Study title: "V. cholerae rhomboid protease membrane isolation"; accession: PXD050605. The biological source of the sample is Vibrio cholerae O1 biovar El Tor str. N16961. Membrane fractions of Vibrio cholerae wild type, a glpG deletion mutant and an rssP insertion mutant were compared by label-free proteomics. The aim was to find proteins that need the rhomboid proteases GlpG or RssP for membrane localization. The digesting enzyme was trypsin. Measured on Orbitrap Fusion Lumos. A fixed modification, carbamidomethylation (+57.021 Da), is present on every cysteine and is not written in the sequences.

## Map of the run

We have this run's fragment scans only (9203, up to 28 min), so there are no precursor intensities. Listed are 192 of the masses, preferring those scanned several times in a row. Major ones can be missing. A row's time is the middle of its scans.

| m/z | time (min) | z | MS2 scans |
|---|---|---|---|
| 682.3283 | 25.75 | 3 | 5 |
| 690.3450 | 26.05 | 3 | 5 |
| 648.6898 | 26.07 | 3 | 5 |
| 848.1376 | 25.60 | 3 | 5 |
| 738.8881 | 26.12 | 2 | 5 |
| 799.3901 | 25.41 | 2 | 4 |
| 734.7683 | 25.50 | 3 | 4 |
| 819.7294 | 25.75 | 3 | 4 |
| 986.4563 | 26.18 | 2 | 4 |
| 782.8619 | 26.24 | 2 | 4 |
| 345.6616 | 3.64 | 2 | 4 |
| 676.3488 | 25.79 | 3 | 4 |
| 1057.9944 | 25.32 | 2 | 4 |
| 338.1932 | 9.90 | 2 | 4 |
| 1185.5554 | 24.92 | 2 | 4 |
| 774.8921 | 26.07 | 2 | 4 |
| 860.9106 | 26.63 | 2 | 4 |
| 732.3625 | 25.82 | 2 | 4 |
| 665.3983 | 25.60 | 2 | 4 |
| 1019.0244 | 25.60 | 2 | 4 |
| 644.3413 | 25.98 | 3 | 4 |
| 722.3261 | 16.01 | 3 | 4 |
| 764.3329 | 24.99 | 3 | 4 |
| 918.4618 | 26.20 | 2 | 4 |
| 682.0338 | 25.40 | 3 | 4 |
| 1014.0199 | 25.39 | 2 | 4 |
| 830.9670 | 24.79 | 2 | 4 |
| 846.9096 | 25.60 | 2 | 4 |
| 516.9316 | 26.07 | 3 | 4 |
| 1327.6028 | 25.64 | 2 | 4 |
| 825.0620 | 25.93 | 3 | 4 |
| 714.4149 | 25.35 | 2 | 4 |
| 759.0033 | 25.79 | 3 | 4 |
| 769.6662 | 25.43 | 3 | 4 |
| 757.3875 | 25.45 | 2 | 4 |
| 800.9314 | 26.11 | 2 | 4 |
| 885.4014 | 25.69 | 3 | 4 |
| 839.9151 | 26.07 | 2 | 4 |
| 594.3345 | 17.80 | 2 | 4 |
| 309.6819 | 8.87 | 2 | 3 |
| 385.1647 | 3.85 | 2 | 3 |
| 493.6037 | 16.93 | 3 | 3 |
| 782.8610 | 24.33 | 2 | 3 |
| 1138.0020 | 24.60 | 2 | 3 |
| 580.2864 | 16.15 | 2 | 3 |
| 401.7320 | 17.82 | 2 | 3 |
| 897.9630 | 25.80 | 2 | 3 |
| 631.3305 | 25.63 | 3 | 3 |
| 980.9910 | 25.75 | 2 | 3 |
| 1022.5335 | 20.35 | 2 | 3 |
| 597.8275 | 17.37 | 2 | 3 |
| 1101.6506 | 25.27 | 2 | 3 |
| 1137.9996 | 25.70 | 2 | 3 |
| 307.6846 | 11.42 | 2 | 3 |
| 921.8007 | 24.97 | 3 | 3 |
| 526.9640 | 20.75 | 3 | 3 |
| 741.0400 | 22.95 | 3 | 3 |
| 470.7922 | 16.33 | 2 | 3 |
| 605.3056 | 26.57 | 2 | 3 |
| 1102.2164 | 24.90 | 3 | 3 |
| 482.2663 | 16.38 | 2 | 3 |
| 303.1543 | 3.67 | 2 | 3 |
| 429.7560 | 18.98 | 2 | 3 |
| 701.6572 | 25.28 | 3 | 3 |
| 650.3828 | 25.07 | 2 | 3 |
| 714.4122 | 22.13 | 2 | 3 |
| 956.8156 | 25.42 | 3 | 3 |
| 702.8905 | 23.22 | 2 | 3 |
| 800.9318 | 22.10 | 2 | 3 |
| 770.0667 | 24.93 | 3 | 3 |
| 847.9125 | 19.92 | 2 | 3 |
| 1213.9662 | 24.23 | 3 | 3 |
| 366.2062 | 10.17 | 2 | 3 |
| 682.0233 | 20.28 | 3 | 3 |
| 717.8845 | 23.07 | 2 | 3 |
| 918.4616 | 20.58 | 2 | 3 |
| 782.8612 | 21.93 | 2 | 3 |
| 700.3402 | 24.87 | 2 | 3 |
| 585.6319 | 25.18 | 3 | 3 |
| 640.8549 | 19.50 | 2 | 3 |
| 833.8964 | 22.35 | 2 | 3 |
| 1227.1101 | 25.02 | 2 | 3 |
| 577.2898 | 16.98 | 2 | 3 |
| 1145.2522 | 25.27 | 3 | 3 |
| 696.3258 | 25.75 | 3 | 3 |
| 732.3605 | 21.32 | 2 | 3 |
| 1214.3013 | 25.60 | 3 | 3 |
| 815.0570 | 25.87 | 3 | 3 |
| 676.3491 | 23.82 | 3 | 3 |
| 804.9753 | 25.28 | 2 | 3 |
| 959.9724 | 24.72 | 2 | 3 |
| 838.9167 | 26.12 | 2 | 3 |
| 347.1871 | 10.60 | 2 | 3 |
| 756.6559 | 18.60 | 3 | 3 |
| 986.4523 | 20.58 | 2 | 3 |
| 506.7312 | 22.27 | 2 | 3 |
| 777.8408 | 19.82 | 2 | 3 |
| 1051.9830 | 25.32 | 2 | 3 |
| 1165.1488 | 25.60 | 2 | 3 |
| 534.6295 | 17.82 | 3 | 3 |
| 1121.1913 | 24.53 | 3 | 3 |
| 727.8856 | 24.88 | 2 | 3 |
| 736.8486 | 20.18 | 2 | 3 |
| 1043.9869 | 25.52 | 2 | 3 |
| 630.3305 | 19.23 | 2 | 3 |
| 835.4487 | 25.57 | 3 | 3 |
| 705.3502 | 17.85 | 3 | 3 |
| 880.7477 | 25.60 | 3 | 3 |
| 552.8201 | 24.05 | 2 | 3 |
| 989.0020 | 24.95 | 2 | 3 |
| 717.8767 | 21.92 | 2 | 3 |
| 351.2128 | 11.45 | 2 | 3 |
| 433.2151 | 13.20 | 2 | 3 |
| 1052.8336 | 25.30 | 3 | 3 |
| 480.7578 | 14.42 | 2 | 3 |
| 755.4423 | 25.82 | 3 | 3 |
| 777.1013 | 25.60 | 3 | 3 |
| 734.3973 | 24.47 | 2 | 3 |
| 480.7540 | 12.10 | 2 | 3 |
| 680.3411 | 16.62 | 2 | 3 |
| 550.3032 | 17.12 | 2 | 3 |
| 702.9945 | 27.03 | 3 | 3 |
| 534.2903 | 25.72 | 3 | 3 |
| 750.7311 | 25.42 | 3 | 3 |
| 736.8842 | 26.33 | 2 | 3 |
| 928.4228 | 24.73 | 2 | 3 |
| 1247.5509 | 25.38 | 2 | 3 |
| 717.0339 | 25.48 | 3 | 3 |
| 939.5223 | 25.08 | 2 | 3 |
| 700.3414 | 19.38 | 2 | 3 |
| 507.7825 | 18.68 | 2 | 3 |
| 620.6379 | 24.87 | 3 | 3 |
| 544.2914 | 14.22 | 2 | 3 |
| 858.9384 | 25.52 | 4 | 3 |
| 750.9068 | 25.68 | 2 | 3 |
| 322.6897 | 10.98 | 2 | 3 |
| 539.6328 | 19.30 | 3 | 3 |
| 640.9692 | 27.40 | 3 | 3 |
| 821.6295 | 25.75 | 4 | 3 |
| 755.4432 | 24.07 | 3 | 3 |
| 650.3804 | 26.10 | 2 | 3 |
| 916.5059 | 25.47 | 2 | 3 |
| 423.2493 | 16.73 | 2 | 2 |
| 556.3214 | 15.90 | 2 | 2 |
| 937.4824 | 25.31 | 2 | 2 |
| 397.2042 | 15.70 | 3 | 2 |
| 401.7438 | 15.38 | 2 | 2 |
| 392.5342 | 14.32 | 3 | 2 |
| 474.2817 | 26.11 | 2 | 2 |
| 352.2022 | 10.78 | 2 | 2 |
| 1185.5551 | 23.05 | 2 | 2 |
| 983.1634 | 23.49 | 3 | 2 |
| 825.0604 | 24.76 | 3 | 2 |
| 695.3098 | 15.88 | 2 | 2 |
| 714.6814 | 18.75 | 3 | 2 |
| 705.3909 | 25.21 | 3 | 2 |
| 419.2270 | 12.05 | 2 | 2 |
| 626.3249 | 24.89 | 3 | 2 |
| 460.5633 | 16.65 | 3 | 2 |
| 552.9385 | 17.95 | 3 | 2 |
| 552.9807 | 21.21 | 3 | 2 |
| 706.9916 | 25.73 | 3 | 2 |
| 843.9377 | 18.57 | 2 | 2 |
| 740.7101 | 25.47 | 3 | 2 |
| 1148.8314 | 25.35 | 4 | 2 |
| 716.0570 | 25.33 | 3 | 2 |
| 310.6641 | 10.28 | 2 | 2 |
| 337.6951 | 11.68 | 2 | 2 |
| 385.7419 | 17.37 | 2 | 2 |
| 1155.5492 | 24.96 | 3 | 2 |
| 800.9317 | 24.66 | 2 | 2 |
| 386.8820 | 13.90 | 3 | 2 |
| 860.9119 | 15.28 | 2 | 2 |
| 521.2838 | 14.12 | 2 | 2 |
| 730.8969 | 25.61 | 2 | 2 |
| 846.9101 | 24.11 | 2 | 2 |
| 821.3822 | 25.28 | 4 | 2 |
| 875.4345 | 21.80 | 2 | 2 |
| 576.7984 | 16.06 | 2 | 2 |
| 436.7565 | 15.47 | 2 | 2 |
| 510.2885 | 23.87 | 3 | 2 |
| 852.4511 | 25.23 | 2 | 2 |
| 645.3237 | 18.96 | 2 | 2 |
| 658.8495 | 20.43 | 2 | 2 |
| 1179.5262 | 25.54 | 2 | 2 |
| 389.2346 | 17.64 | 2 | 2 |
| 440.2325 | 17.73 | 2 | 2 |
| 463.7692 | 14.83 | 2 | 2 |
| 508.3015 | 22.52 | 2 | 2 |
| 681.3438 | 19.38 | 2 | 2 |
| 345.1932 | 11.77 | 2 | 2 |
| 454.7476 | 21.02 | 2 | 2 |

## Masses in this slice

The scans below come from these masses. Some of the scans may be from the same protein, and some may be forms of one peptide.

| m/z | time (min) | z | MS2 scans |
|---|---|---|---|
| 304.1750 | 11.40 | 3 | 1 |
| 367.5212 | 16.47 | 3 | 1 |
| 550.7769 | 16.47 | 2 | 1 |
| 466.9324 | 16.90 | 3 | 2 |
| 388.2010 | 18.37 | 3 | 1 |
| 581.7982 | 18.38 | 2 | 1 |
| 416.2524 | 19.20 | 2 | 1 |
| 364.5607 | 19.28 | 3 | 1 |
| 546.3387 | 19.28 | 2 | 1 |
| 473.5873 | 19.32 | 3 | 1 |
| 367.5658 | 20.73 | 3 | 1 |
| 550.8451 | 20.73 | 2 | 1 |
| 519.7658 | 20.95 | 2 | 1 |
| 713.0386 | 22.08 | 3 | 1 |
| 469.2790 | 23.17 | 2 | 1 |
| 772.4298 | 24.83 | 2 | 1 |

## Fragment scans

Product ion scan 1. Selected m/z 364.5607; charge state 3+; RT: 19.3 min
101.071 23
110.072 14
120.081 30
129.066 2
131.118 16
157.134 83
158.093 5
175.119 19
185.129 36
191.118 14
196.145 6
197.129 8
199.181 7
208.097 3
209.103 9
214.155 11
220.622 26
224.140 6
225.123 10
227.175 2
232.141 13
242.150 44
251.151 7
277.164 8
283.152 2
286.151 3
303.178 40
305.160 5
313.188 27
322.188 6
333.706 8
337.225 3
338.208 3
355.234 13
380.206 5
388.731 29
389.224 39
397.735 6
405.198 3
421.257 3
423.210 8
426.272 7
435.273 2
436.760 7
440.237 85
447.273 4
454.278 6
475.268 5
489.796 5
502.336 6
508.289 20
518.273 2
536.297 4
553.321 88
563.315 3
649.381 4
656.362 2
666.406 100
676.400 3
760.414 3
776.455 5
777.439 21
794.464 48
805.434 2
Candidate: IALQLLHAGR
P(correct): 0.99
From: 2,4-dienoyl-CoA reductase (VC_1993, Q9KQK5)
What each peak is:
101.071 23 immonium Q
110.072 14 immonium H
120.081 30 ?
129.066 2 AG internal
131.118 16 ?
157.134 83 a2
158.093 5 y1-NH3
175.119 19 y1
185.129 36 b2
191.118 14 ?
196.145 6 ?
197.129 8 ?
199.181 7 LL-CO internal
208.097 3 ?
209.103 9 HA internal
214.155 11 LQ-CO internal
220.622 26 y4++
224.140 6 ?
225.123 10 ?
227.175 2 LL internal
232.141 13 y2
242.150 44 LQ internal
251.151 7 LH internal
277.164 8 y5++
283.152 2 ?
286.151 3 y3-NH3
303.178 40 y3
305.160 5 ?
313.188 27 ALQ internal
322.188 6 LHA internal
333.706 8 y6++
337.225 3 ?
338.208 3 ?
355.234 13 LQL internal
380.206 5 ?
388.731 29 ?
389.224 39 y7-NH3++
397.735 6 y7++
405.198 3 ?
421.257 3 ?
423.210 8 y4-NH3
426.272 7 b4
435.273 2 LLHA internal
436.760 7 ?
440.237 85 y4
447.273 4 ?
454.278 6 y8++
475.268 5 ?
489.796 5 y9++
502.336 6 ?
508.289 20 ?
518.273 2 ?
536.297 4 y5-NH3
553.321 88 y5
563.315 3 ?
649.381 4 y6-NH3
656.362 2 ?
666.406 100 y6
676.400 3 ?
760.414 3 ?
776.455 5 ?
777.439 21 y7-NH3
794.464 48 y7
805.434 2 ?

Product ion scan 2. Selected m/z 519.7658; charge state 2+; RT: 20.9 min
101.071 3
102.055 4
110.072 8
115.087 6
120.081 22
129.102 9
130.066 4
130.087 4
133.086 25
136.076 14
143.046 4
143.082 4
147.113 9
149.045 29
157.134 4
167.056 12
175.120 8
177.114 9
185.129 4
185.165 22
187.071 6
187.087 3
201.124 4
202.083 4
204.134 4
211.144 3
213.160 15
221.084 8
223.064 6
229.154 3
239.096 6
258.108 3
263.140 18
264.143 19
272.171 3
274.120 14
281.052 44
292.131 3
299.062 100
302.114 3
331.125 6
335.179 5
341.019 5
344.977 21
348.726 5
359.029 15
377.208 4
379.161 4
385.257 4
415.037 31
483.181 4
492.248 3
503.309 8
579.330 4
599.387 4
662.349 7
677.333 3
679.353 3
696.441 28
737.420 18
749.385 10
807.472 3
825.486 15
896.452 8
Candidate: AAFSWVTEK
P(correct): 0.90
From: 2,4-dienoyl-CoA reductase (VC_1993, Q9KQK5)
What each peak is:
101.071 3 ?
102.055 4 immonium E
110.072 8 ?
115.087 6 a2
120.081 22 immonium F
129.102 9 y1-H2O
130.066 4 ?
130.087 4 y1-NH3
133.086 25 ?
136.076 14 ?
143.046 4 ?
143.082 4 b2
147.113 9 y1
149.045 29 ?
157.134 4 ?
167.056 12 ?
175.120 8 ?
177.114 9 ?
185.129 4 ?
185.165 22 ?
187.071 6 ?
187.087 3 ?
201.124 4 ?
202.083 4 ?
204.134 4 ?
211.144 3 ?
213.160 15 ?
221.084 8 ?
223.064 6 ?
229.154 3 ?
239.096 6 ?
258.108 3 ?
263.140 18 ?
264.143 19 ?
272.171 3 ?
274.120 14 ?
281.052 44 ?
292.131 3 ?
299.062 100 ?
302.114 3 ?
331.125 6 ?
335.179 5 ?
341.019 5 ?
344.977 21 ?
348.726 5 ?
359.029 15 ?
377.208 4 y3
379.161 4 ?
385.257 4 ?
415.037 31 ?
483.181 4 ?
492.248 3 ?
503.309 8 ?
579.330 4 ?
599.387 4 ?
662.349 7 y5
677.333 3 ?
679.353 3 ?
696.441 28 ?
737.420 18 ?
749.385 10 y6
807.472 3 ?
825.486 15 ?
896.452 8 y7

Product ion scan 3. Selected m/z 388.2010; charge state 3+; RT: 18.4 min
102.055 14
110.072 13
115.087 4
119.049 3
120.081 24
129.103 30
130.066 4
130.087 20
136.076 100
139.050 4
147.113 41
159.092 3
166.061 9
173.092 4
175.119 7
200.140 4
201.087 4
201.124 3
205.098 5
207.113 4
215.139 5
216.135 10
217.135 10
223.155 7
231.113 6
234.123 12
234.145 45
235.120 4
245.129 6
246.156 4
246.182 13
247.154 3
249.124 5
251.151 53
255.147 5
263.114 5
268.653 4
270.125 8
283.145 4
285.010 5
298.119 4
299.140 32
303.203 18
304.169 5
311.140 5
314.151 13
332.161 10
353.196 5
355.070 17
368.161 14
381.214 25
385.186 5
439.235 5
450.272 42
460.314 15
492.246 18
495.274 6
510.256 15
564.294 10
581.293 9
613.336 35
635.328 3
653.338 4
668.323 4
Candidate: LHPFSAEFSK
P(correct): 0.99
From: 2,4-dienoyl-CoA reductase (VC_1993, Q9KQK5)
What each peak is:
102.055 14 immonium E
110.072 13 immonium H
115.087 4 ?
119.049 3 ?
120.081 24 immonium F
129.103 30 y1-H2O
130.066 4 ?
130.087 20 y1-NH3
136.076 100 ?
139.050 4 ?
147.113 41 y1
159.092 3 ?
166.061 9 ?
173.092 4 ?
175.119 7 ?
200.140 4 ?
201.087 4 ?
201.124 3 ?
205.098 5 ?
207.113 4 ?
215.139 5 ?
216.135 10 y2-H2O
217.135 10 ?
223.155 7 a2
231.113 6 ?
234.123 12 ?
234.145 45 y2
235.120 4 ?
245.129 6 ?
246.156 4 ?
246.182 13 ?
247.154 3 ?
249.124 5 ?
251.151 53 b2
255.147 5 ?
263.114 5 ?
268.653 4 ?
270.125 8 ?
283.145 4 ?
285.010 5 ?
298.119 4 ?
299.140 32 ?
303.203 18 ?
304.169 5 ?
311.140 5 ?
314.151 13 PFS-H2O internal
332.161 10 PFS internal
353.196 5 ?
355.070 17 ?
368.161 14 ?
381.214 25 y3
385.186 5 ?
439.235 5 ?
450.272 42 ?
460.314 15 ?
492.246 18 y4-H2O
495.274 6 b4
510.256 15 y4
564.294 10 b5-H2O
581.293 9 y5
613.336 35 ?
635.328 3 b6-H2O
653.338 4 b6
668.323 4 y6

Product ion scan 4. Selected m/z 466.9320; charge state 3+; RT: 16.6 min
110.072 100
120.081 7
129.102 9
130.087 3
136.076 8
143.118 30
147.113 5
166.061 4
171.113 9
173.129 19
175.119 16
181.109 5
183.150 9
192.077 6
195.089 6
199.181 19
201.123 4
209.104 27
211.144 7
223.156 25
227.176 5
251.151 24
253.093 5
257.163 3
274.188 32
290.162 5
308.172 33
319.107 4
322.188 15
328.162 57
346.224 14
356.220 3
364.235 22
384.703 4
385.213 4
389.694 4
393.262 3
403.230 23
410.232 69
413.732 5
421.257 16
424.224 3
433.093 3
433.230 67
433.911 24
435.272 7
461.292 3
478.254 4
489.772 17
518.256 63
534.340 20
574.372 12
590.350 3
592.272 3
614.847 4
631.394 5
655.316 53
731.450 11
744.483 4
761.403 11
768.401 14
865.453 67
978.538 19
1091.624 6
Candidate: VAHIIPLHDEVR
P(correct): 0.99
From: NADH dehydrogenase subunit II-related protein (VC_0023, Q9KVW5)
What each peak is:
110.072 100 immonium H
120.081 7 ?
129.102 9 ?
130.087 3 ?
136.076 8 ?
143.118 30 a2
147.113 5 ?
166.061 4 ?
171.113 9 b2
173.129 19 ?
175.119 16 y1
181.109 5 AH-CO internal
183.150 9 IP-CO internal
192.077 6 ?
195.089 6 ?
199.181 19 II-CO internal
201.123 4 ?
209.104 27 AH internal
211.144 7 IP internal
223.156 25 HI-CO internal
227.176 5 II internal
251.151 24 HI internal
253.093 5 HD internal
257.163 3 y2-NH3
274.188 32 y2
290.162 5 b3-H2O
308.172 33 b3
319.107 4 ?
322.188 15 AHI internal
328.162 57 y5++
346.224 14 ?
356.220 3 ?
364.235 22 HII internal
384.703 4 y6++
385.213 4 ?
389.694 4 ?
393.262 3 a4
403.230 23 y3
410.232 69 y10+++
413.732 5 ?
421.257 16 b4
424.224 3 y7-H2O++
433.093 3 ?
433.230 67 y7++
433.911 24 y11+++
435.272 7 AHII internal
461.292 3 ?
478.254 4 ?
489.772 17 y8++
518.256 63 y4
534.340 20 b5
574.372 12 ?
590.350 3 ?
592.272 3 PLHDE internal
614.847 4 y10++
631.394 5 b6
655.316 53 y5
731.450 11 ?
744.483 4 b7
761.403 11 ?
768.401 14 y6
865.453 67 y7
978.538 19 y8
1091.624 6 y9

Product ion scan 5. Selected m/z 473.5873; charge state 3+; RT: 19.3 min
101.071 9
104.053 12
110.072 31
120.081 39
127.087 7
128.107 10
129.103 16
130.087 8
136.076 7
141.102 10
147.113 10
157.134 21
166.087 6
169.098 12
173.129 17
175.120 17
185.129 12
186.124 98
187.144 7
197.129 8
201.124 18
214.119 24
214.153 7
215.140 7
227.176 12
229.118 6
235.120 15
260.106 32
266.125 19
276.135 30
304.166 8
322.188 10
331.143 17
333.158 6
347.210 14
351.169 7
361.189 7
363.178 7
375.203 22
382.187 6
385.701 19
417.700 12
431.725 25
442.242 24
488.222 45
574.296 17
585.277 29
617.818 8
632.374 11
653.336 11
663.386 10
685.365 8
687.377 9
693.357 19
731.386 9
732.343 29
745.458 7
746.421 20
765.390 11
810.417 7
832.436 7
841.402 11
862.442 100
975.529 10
Candidate: LAMQIPGKEEFR
P(correct): 0.99
From: 2,4-dienoyl-CoA reductase (VC_1993, Q9KQK5)
What each peak is:
101.071 9 immonium Q
104.053 12 immonium M
110.072 31 ?
120.081 39 immonium F
127.087 7 ?
128.107 10 ?
129.103 16 ?
130.087 8 ?
136.076 7 ?
141.102 10 ?
147.113 10 ?
157.134 21 a2
166.087 6 ?
169.098 12 ?
173.129 17 ?
175.120 17 y1
185.129 12 b2
186.124 98 ?
187.144 7 ?
197.129 8 ?
201.124 18 ?
214.119 24 ?
214.153 7 ?
215.140 7 ?
227.176 12 ?
229.118 6 ?
235.120 15 ?
260.106 32 ?
266.125 19 ?
276.135 30 ?
304.166 8 ?
322.188 10 y2
331.143 17 AMQ internal
333.158 6 ?
347.210 14 ?
351.169 7 ?
361.189 7 ?
363.178 7 ?
375.203 22 ?
382.187 6 ?
385.701 19 ?
417.700 12 ?
431.725 25 y7++
442.242 24 ?
488.222 45 ?
574.296 17 ?
585.277 29 ?
617.818 8 y10++
632.374 11 ?
653.336 11 y11++
663.386 10 ?
685.365 8 ?
687.377 9 ?
693.357 19 ?
731.386 9 ?
732.343 29 ?
745.458 7 ?
746.421 20 ?
765.390 11 y6
810.417 7 ?
832.436 7 ?
841.402 11 ?
862.442 100 y7
975.529 10 y8

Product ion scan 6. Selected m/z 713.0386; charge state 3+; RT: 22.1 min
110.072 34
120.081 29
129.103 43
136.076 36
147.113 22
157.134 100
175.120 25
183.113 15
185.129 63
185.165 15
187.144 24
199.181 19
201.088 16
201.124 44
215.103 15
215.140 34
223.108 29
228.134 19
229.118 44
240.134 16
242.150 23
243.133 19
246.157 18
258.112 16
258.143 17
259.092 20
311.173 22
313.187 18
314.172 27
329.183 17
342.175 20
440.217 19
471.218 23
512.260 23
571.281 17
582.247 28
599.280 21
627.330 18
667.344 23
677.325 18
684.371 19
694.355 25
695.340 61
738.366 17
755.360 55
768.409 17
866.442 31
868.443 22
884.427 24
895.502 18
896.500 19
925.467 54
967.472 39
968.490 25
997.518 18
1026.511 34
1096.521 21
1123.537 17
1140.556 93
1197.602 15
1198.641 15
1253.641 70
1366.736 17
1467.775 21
Candidate: ALEEAGVTIINTGIGWHEAR
P(correct): 0.99
From: 2,4-dienoyl-CoA reductase (VC_1993, Q9KQK5)
What each peak is:
110.072 34 immonium H
120.081 29 ?
129.103 43 ?
136.076 36 ?
147.113 22 ?
157.134 100 a2
175.120 25 y1
183.113 15 VT-H2O internal
185.129 63 b2
185.165 15 ?
187.144 24 TI-CO internal
199.181 19 ?
201.088 16 EA internal
201.124 44 VT internal
215.103 15 ?
215.140 34 TI internal
223.108 29 ?
228.134 19 IN internal
229.118 44 ?
240.134 16 ?
242.150 23 ?
243.133 19 LE internal
246.157 18 y2
258.112 16 ?
258.143 17 ?
259.092 20 EE internal
311.173 22 INT-H2O internal
313.187 18 ?
314.172 27 b3
329.183 17 INT internal
342.175 20 ?
440.217 19 ?
471.218 23 ?
512.260 23 y4
571.281 17 b6
582.247 28 ?
599.280 21 ?
627.330 18 y11++
667.344 23 ?
677.325 18 ?
684.371 19 ?
694.355 25 ?
695.340 61 ?
738.366 17 ?
755.360 55 y6
768.409 17 ?
866.442 31 ?
868.443 22 y7
884.427 24 ?
895.502 18 ?
896.500 19 ?
925.467 54 y8
967.472 39 ?
968.490 25 y18-NH3++
997.518 18 ?
1026.511 34 y9
1096.521 21 ?
1123.537 17 y10-NH3
1140.556 93 y10
1197.602 15 ?
1198.641 15 ?
1253.641 70 y11
1366.736 17 y12
1467.775 21 y13

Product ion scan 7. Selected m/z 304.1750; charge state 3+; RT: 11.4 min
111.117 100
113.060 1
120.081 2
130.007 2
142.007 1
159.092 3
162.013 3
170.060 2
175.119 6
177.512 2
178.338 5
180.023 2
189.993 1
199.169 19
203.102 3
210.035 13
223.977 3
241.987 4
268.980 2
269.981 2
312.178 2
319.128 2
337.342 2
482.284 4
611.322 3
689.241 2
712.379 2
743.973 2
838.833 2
Candidate: VVTEAVHR
P(correct): 0.90
From: 2,4-dienoyl-CoA reductase (VC_1993, Q9KQK5)
What each peak is:
111.117 100 ?
113.060 1 ?
120.081 2 ?
130.007 2 ?
142.007 1 ?
159.092 3 ?
162.013 3 ?
170.060 2 ?
175.119 6 y1
177.512 2 ?
178.338 5 ?
180.023 2 ?
189.993 1 ?
199.169 19 ?
203.102 3 ?
210.035 13 ?
223.977 3 ?
241.987 4 ?
268.980 2 ?
269.981 2 ?
312.178 2 y2
319.128 2 ?
337.342 2 ?
482.284 4 y4
611.322 3 y5
689.241 2 ?
712.379 2 y6
743.973 2 ?
838.833 2 ?

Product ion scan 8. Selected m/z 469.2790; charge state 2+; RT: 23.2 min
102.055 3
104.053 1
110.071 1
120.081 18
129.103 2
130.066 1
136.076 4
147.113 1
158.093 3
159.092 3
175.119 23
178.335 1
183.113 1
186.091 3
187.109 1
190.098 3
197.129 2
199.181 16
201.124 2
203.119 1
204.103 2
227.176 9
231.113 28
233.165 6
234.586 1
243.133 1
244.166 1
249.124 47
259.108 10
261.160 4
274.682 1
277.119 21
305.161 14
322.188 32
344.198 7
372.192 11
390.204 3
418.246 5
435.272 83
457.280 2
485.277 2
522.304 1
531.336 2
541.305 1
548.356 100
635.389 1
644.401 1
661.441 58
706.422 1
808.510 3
Candidate: EFIIIFR
P(correct): 0.99
From: 2,4-dienoyl-CoA reductase (VC_1993, Q9KQK5)
What each peak is:
102.055 3 a1
104.053 1 ?
110.071 1 ?
120.081 18 immonium F
129.103 2 ?
130.066 1 ?
136.076 4 ?
147.113 1 ?
158.093 3 y1-NH3
159.092 3 ?
175.119 23 y1
178.335 1 ?
183.113 1 ?
186.091 3 ?
187.109 1 ?
190.098 3 ?
197.129 2 ?
199.181 16 II-CO internal
201.124 2 ?
203.119 1 ?
204.103 2 ?
227.176 9 II internal
231.113 28 ?
233.165 6 FI-CO internal
234.586 1 ?
243.133 1 ?
244.166 1 ?
249.124 47 a2
259.108 10 b2-H2O
261.160 4 FI internal
274.682 1 y4++
277.119 21 b2
305.161 14 y2-NH3
322.188 32 y2
344.198 7 ?
372.192 11 b3-H2O
390.204 3 b3
418.246 5 y3-NH3
435.272 83 y3
457.280 2 ?
485.277 2 b4-H2O
522.304 1 ?
531.336 2 ?
541.305 1 ?
548.356 100 y4
635.389 1 ?
644.401 1 ?
661.441 58 y5
706.422 1 ?
808.510 3 y6

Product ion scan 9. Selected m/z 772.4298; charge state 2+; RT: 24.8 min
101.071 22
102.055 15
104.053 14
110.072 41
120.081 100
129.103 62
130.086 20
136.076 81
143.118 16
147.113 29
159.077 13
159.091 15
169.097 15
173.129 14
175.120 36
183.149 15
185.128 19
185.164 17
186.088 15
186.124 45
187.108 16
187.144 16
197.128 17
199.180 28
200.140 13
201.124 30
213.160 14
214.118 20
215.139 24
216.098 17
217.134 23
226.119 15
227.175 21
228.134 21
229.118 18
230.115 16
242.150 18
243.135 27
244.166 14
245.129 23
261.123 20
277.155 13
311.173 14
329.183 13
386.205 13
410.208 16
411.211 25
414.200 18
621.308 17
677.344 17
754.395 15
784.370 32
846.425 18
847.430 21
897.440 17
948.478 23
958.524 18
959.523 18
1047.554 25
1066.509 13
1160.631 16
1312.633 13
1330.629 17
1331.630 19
Candidate: GGVGLIVTGGFSPNLR
P(correct): 0.70
From: 2,4-dienoyl-CoA reductase (VC_1993, Q9KQK5), if the peptide is right
What each peak is:
101.071 22 ?
102.055 15 ?
104.053 14 ?
110.072 41 ?
120.081 100 immonium F
129.103 62 ?
130.086 20 ?
136.076 81 ?
143.118 16 ?
147.113 29 ?
159.077 13 ?
159.091 15 ?
169.097 15 ?
173.129 14 ?
175.120 36 y1
183.149 15 ?
185.128 19 ?
185.164 17 ?
186.088 15 ?
186.124 45 a3
187.108 16 ?
187.144 16 ?
197.128 17 ?
199.180 28 ?
200.140 13 ?
201.124 30 ?
213.160 14 ?
214.118 20 b3
215.139 24 ?
216.098 17 TGG internal
217.134 23 ?
226.119 15 ?
227.175 21 ?
228.134 21 ?
229.118 18 ?
230.115 16 ?
242.150 18 ?
243.135 27 ?
244.166 14 ?
245.129 23 ?
261.123 20 ?
277.155 13 ?
311.173 14 ?
329.183 13 ?
386.205 13 ?
410.208 16 ?
411.211 25 ?
414.200 18 ?
621.308 17 ?
677.344 17 ?
754.395 15 ?
784.370 32 ?
846.425 18 ?
847.430 21 y8
897.440 17 ?
948.478 23 y9
958.524 18 b11
959.523 18 b11 iso1
1047.554 25 y10
1066.509 13 ?
1160.631 16 y11
1312.633 13 ?
1330.629 17 ?
1331.630 19 ?

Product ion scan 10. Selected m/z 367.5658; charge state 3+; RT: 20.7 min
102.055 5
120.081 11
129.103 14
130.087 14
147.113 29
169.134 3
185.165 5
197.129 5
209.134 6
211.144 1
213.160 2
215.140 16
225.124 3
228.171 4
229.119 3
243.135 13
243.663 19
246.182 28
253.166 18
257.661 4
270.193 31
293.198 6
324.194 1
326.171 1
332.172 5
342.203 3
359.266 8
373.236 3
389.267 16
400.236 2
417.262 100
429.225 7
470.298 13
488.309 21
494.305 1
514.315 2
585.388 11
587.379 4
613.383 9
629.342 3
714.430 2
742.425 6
Candidate: IRFPVEIVK
P(correct): 0.99
From: 2,4-dienoyl-CoA reductase (VC_1993, Q9KQK5)
What each peak is:
102.055 5 immonium E
120.081 11 immonium F
129.103 14 y1-H2O
130.087 14 y1-NH3
147.113 29 y1
169.134 3 PV-CO internal
185.165 5 IV-CO internal
197.129 5 PV internal
209.134 6 b3++
211.144 1 ?
213.160 2 IV internal
215.140 16 EI-CO internal
225.124 3 EI-H2O internal
228.171 4 y2-H2O
229.119 3 VE internal
243.135 13 EI internal
243.663 19 ?
246.182 28 y2
253.166 18 b2-NH3
257.661 4 b4++
270.193 31 b2
293.198 6 ?
324.194 1 VEI-H2O internal
326.171 1 PVE internal
332.172 5 ?
342.203 3 VEI internal
359.266 8 y3
373.236 3 ?
389.267 16 a3
400.236 2 b3-NH3
417.262 100 b3
429.225 7 ?
470.298 13 y4-H2O
488.309 21 y4
494.305 1 y8++
514.315 2 b4
585.388 11 a5
587.379 4 y5
613.383 9 b5
629.342 3 ?
714.430 2 a6
742.425 6 b6

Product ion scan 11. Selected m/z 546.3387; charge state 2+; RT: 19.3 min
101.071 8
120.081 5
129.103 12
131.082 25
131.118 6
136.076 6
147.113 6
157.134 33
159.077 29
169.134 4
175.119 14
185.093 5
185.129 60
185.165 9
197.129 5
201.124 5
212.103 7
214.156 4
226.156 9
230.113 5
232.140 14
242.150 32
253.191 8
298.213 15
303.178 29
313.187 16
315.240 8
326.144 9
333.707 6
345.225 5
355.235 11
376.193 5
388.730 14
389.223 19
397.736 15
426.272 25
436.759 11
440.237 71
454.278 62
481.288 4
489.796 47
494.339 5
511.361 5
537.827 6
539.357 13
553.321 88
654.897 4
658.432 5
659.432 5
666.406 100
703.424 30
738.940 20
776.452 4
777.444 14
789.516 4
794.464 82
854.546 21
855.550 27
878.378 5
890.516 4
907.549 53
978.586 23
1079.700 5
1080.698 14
Same neutral mass as scan 1, at another charge and at about the same time. Recurring here: scan 1's y4, y5, y6, y6++, y7, y7++, y8++ and y9++.
Candidate: IALQLLHAGR
P(correct): 0.99
From: 2,4-dienoyl-CoA reductase (VC_1993, Q9KQK5)
What each peak is:
101.071 8 immonium Q
120.081 5 ?
129.103 12 ?
131.082 25 ?
131.118 6 ?
136.076 6 ?
147.113 6 ?
157.134 33 a2
159.077 29 ?
169.134 4 ?
175.119 14 y1
185.093 5 ?
185.129 60 b2
185.165 9 ?
197.129 5 ?
201.124 5 ?
212.103 7 ?
214.156 4 LQ-CO internal
226.156 9 ?
230.113 5 ?
232.140 14 y2
242.150 32 LQ internal
253.191 8 ?
298.213 15 b3
303.178 29 y3
313.187 16 ALQ internal
315.240 8 ?
326.144 9 ?
333.707 6 y6++
345.225 5 ?
355.235 11 LQL internal
376.193 5 ?
388.730 14 ?
389.223 19 y7-NH3++
397.736 15 y7++
426.272 25 b4
436.759 11 ?
440.237 71 y4
454.278 62 y8++
481.288 4 y9-NH3++
489.796 47 y9++
494.339 5 ?
511.361 5 a5
537.827 6 prec-NH3++
539.357 13 b5
553.321 88 y5
654.897 4 ?
658.432 5 ?
659.432 5 ?
666.406 100 y6
703.424 30 ?
738.940 20 ?
776.452 4 ?
777.444 14 y7-NH3
789.516 4 ?
794.464 82 y7
854.546 21 ?
855.550 27 ?
878.378 5 ?
890.516 4 y8-NH3
907.549 53 y8
978.586 23 y9
1079.700 5 ?
1080.698 14 ?
Looks chimeric with: SAAPNNPKPVISIIGR [z=3] - 159.08 b2; 230.11 b3; 345.23 y3; 854.55 y8; 1079.70 y10

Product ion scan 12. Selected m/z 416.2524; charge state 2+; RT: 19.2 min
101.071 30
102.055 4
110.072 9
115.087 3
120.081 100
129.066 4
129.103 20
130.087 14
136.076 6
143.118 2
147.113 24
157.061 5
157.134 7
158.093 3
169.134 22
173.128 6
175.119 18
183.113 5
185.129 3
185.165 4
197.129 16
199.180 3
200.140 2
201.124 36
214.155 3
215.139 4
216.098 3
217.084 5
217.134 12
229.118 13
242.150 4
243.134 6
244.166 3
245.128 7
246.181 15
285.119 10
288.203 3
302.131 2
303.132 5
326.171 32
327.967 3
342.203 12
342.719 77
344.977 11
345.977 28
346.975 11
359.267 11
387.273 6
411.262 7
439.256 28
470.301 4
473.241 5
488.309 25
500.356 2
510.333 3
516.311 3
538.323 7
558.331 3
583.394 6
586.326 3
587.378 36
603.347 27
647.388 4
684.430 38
Relative to scan 10, this peptide measures about 269.19 Da lighter. The peaks in common include scan 10's y1, y2, y3, y4 and y5. Shifted by that mass: scan 10's b4 to 245.13 (b2 here), b6 to 473.24 (b4 here).
Candidate: FPVEIVK
P(correct): 0.99
From: 2,4-dienoyl-CoA reductase (VC_1993, Q9KQK5)
What each peak is:
101.071 30 ?
102.055 4 immonium E
110.072 9 ?
115.087 3 ?
120.081 100 immonium F
129.066 4 ?
129.103 20 y1-H2O
130.087 14 y1-NH3
136.076 6 ?
143.118 2 ?
147.113 24 y1
157.061 5 ?
157.134 7 ?
158.093 3 ?
169.134 22 PV-CO internal
173.128 6 ?
175.119 18 ?
183.113 5 ?
185.129 3 ?
185.165 4 ?
197.129 16 PV internal
199.180 3 ?
200.140 2 ?
201.124 36 VE-CO internal
214.155 3 ?
215.139 4 EI-CO internal
216.098 3 ?
217.084 5 ?
217.134 12 a2
229.118 13 VE internal
242.150 4 ?
243.134 6 EI internal
244.166 3 ?
245.128 7 b2
246.181 15 y2
285.119 10 ?
288.203 3 ?
302.131 2 ?
303.132 5 ?
326.171 32 PVE internal
327.967 3 ?
342.203 12 VEI internal
342.719 77 y6++
344.977 11 ?
345.977 28 ?
346.975 11 ?
359.267 11 y3
387.273 6 ?
411.262 7 ?
439.256 28 PVEI internal
470.301 4 y4-H2O
473.241 5 b4
488.309 25 y4
500.356 2 ?
510.333 3 ?
516.311 3 ?
538.323 7 PVEIV internal
558.331 3 a5
583.394 6 ?
586.326 3 b5
587.378 36 y5
603.347 27 ?
647.388 4 ?
684.430 38 y6

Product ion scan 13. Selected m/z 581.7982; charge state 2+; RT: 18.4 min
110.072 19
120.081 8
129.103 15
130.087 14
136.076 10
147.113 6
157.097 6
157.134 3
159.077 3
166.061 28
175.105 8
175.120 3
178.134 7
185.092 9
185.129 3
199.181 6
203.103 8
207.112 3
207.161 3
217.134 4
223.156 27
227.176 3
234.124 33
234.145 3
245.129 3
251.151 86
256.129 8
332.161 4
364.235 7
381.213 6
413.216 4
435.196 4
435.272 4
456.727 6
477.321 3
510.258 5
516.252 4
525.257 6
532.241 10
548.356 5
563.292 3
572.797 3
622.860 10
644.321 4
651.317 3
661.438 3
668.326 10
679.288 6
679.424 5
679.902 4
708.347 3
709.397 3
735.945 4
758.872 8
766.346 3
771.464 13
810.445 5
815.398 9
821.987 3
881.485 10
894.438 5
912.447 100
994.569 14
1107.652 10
Same neutral mass as scan 3, at another charge and at about the same time. Shared peaks include scan 3's b2, y1, y2, y3, y4 and y6.
Candidate: LHPFSAEFSK
P(correct): 0.99
From: 2,4-dienoyl-CoA reductase (VC_1993, Q9KQK5)
What each peak is:
110.072 19 immonium H
120.081 8 immonium F
129.103 15 y1-H2O
130.087 14 y1-NH3
136.076 10 ?
147.113 6 y1
157.097 6 ?
157.134 3 ?
159.077 3 SA internal
166.061 28 ?
175.105 8 ?
175.120 3 ?
178.134 7 ?
185.092 9 ?
185.129 3 ?
199.181 6 ?
203.103 8 ?
207.112 3 ?
207.161 3 ?
217.134 4 PF-CO internal
223.156 27 a2
227.176 3 ?
234.124 33 ?
234.145 3 y2
245.129 3 PF internal
251.151 86 b2
256.129 8 ?
332.161 4 PFS internal
364.235 7 ?
381.213 6 y3
413.216 4 ?
435.196 4 ?
435.272 4 ?
456.727 6 y8++
477.321 3 ?
510.258 5 y4
516.252 4 y9-H2O++
525.257 6 y9++
532.241 10 PFSAE internal
548.356 5 ?
563.292 3 ?
572.797 3 prec-H2O++
622.860 10 ?
644.321 4 ?
651.317 3 ?
661.438 3 ?
668.326 10 y6
679.288 6 ?
679.424 5 ?
679.902 4 ?
708.347 3 ?
709.397 3 ?
735.945 4 ?
758.872 8 ?
766.346 3 ?
771.464 13 ?
810.445 5 ?
815.398 9 y7
821.987 3 ?
881.485 10 ?
894.438 5 y8-H2O
912.447 100 y8
994.569 14 ?
1107.652 10 ?
Looks chimeric with: TTAILHLLATKPAHEK [z=3] - 203.10 b2; 413.22 y3; 709.40 y6; 810.45 y7; 881.49 y8; 994.57 y9; 1107.65 y10

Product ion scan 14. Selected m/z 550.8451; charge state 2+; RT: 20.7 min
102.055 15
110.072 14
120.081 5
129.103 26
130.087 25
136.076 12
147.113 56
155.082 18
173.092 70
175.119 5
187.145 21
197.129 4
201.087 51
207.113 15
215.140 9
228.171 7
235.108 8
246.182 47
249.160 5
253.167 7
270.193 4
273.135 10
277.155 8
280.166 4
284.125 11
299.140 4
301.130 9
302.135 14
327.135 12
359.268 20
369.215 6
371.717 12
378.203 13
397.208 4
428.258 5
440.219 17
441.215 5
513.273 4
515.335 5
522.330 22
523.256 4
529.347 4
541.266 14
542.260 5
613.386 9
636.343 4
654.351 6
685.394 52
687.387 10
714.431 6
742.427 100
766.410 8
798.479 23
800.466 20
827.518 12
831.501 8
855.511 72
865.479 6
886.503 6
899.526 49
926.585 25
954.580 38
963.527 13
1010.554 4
Same neutral mass as scan 10, at another charge and at about the same time. The peaks in common include that scan's b2, b5, b6, y1, y2 and y3.
Candidate: IRFPVEIVK
P(correct): 0.99
From: 2,4-dienoyl-CoA reductase (VC_1993, Q9KQK5)
What each peak is:
102.055 15 immonium E
110.072 14 ?
120.081 5 immonium F
129.103 26 y1-H2O
130.087 25 y1-NH3
136.076 12 ?
147.113 56 y1
155.082 18 ?
173.092 70 ?
175.119 5 ?
187.145 21 ?
197.129 4 ?
201.087 51 ?
207.113 15 ?
215.140 9 ?
228.171 7 y2-H2O
235.108 8 ?
246.182 47 y2
249.160 5 ?
253.167 7 b2-NH3
270.193 4 b2
273.135 10 ?
277.155 8 ?
280.166 4 ?
284.125 11 ?
299.140 4 ?
301.130 9 ?
302.135 14 ?
327.135 12 ?
359.268 20 y3
369.215 6 ?
371.717 12 b6++
378.203 13 ?
397.208 4 ?
428.258 5 b7++
440.219 17 ?
441.215 5 ?
513.273 4 ?
515.335 5 ?
522.330 22 ?
523.256 4 ?
529.347 4 ?
541.266 14 ?
542.260 5 ?
613.386 9 b5
636.343 4 ?
654.351 6 ?
685.394 52 ?
687.387 10 ?
714.431 6 a6
742.427 100 b6
766.410 8 ?
798.479 23 ?
800.466 20 ?
827.518 12 a7
831.501 8 y7
855.511 72 b7
865.479 6 ?
886.503 6 ?
899.526 49 ?
926.585 25 a8
954.580 38 b8
963.527 13 ?
1010.554 4 ?
Looks chimeric with: AETLYYIVK [z=2] - 201.09 b2; 302.14 b3; 522.33 y4; 685.39 y5; 798.48 y6; 899.53 y7

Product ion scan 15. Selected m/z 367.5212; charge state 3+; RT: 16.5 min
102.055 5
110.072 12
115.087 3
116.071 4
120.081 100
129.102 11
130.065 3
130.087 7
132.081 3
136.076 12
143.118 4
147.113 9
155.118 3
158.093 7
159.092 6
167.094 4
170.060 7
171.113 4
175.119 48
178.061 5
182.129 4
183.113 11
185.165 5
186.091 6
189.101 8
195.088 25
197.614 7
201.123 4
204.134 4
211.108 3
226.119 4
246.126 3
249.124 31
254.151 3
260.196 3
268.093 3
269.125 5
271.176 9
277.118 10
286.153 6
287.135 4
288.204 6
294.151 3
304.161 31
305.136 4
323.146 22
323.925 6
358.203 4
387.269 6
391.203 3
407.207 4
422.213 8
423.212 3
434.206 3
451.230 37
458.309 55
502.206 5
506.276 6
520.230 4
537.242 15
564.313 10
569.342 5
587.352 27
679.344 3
Candidate: GHQVDLFER
P(correct): 0.99
From: 2,4-dienoyl-CoA reductase (VC_1993, Q9KQK5)
What each peak is:
102.055 5 immonium E
110.072 12 immonium H
115.087 3 ?
116.071 4 ?
120.081 100 immonium F
129.102 11 ?
130.065 3 ?
130.087 7 ?
132.081 3 ?
136.076 12 ?
143.118 4 ?
147.113 9 ?
155.118 3 ?
158.093 7 y1-NH3
159.092 6 ?
167.094 4 a2
170.060 7 ?
171.113 4 ?
175.119 48 y1
178.061 5 ?
182.129 4 ?
183.113 11 ?
185.165 5 ?
186.091 6 ?
189.101 8 ?
195.088 25 b2
197.614 7 ?
201.123 4 ?
204.134 4 ?
211.108 3 ?
226.119 4 y3++
246.126 3 ?
249.124 31 FE-CO internal
254.151 3 ?
260.196 3 ?
268.093 3 ?
269.125 5 b5++
271.176 9 ?
277.118 10 FE internal
286.153 6 y2-H2O
287.135 4 y2-NH3
288.204 6 ?
294.151 3 ?
304.161 31 y2
305.136 4 b3-H2O
323.146 22 b3
323.925 6 ?
358.203 4 ?
387.269 6 ?
391.203 3 ?
407.207 4 ?
422.213 8 b4
423.212 3 ?
434.206 3 y3-NH3
451.230 37 y3
458.309 55 ?
502.206 5 ?
506.276 6 ?
520.230 4 ?
537.242 15 b5
564.313 10 y4
569.342 5 ?
587.352 27 ?
679.344 3 y5

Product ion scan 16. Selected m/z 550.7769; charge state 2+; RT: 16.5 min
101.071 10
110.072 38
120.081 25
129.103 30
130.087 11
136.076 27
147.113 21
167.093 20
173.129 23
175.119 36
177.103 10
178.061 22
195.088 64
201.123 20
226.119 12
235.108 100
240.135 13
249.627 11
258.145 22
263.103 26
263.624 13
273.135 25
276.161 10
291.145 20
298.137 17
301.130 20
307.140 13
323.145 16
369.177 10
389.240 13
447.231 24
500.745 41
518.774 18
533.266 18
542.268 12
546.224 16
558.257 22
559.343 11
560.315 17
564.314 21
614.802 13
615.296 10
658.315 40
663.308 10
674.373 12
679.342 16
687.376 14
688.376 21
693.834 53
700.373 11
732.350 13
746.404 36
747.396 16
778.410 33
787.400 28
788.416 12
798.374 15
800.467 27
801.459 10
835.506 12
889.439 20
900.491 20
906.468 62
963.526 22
The same neutral mass as scan 15, in a different charge state and at about the same time. Recurring here: scan 15's b2, b3, y1, y4 and y5.
Candidate: GHQVDLFER
P(correct): 0.99
From: 2,4-dienoyl-CoA reductase (VC_1993, Q9KQK5)
What each peak is:
101.071 10 immonium Q
110.072 38 immonium H
120.081 25 immonium F
129.103 30 ?
130.087 11 ?
136.076 27 ?
147.113 21 ?
167.093 20 a2
173.129 23 ?
175.119 36 y1
177.103 10 ?
178.061 22 ?
195.088 64 b2
201.123 20 ?
226.119 12 ?
235.108 100 ?
240.135 13 ?
249.627 11 ?
258.145 22 ?
263.103 26 ?
263.624 13 ?
273.135 25 ?
276.161 10 ?
291.145 20 ?
298.137 17 ?
301.130 20 ?
307.140 13 ?
323.145 16 b3
369.177 10 ?
389.240 13 ?
447.231 24 ?
500.745 41 ?
518.774 18 ?
533.266 18 ?
542.268 12 prec-NH3++
546.224 16 ?
558.257 22 ?
559.343 11 ?
560.315 17 ?
564.314 21 y4
614.802 13 ?
615.296 10 ?
658.315 40 ?
663.308 10 ?
674.373 12 ?
679.342 16 y5
687.376 14 ?
688.376 21 ?
693.834 53 ?
700.373 11 ?
732.350 13 ?
746.404 36 ?
747.396 16 ?
778.410 33 y6
787.400 28 ?
788.416 12 ?
798.374 15 ?
800.467 27 ?
801.459 10 ?
835.506 12 ?
889.439 20 y7-NH3
900.491 20 ?
906.468 62 y7
963.526 22 ?

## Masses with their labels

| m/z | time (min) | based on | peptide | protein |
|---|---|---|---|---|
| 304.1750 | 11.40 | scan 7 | VVTEAVHR | 2,4-dienoyl-CoA reductase (Q9KQK5) |
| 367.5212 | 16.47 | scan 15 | GHQVDLFER | 2,4-dienoyl-CoA reductase (Q9KQK5) |
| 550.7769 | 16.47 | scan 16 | GHQVDLFER | 2,4-dienoyl-CoA reductase (Q9KQK5) |
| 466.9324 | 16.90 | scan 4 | VAHIIPLHDEVR | NADH dehydrogenase subunit II-related protein (Q9KVW5) |
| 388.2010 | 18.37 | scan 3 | LHPFSAEFSK | 2,4-dienoyl-CoA reductase (Q9KQK5) |
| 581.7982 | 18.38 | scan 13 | LHPFSAEFSK | 2,4-dienoyl-CoA reductase (Q9KQK5) |
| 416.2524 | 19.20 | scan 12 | FPVEIVK | 2,4-dienoyl-CoA reductase (Q9KQK5) |
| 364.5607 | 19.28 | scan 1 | IALQLLHAGR | 2,4-dienoyl-CoA reductase (Q9KQK5) |
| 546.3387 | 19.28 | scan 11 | IALQLLHAGR | 2,4-dienoyl-CoA reductase (Q9KQK5) |
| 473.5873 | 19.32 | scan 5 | LAMQIPGKEEFR | 2,4-dienoyl-CoA reductase (Q9KQK5) |
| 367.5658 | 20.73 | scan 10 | IRFPVEIVK | 2,4-dienoyl-CoA reductase (Q9KQK5) |
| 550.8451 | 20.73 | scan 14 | IRFPVEIVK | 2,4-dienoyl-CoA reductase (Q9KQK5) |
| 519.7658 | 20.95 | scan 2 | AAFSWVTEK | 2,4-dienoyl-CoA reductase (Q9KQK5) |
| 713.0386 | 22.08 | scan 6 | ALEEAGVTIINTGIGWHEAR | 2,4-dienoyl-CoA reductase (Q9KQK5) |
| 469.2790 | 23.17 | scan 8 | EFIIIFR | 2,4-dienoyl-CoA reductase (Q9KQK5) |
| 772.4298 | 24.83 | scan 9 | GGVGLIVTGGFSPNLR (uncertain) | 2,4-dienoyl-CoA reductase (Q9KQK5), if the peptide is right |

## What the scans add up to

- Scans 1, 2, 3, 5, 6, 7, 8, 10, 11, 12, 13, 14, 15 and 16: 10 peptides of 2,4-dienoyl-CoA reductase (VC_1993, Q9KQK5). These scans cover residues 67-76, 85-92, 97-106, 191-199, 208-214, 236-255, 266-274, 395-403 and 413-424 of its 666 residues. Scan 9 may belong here too.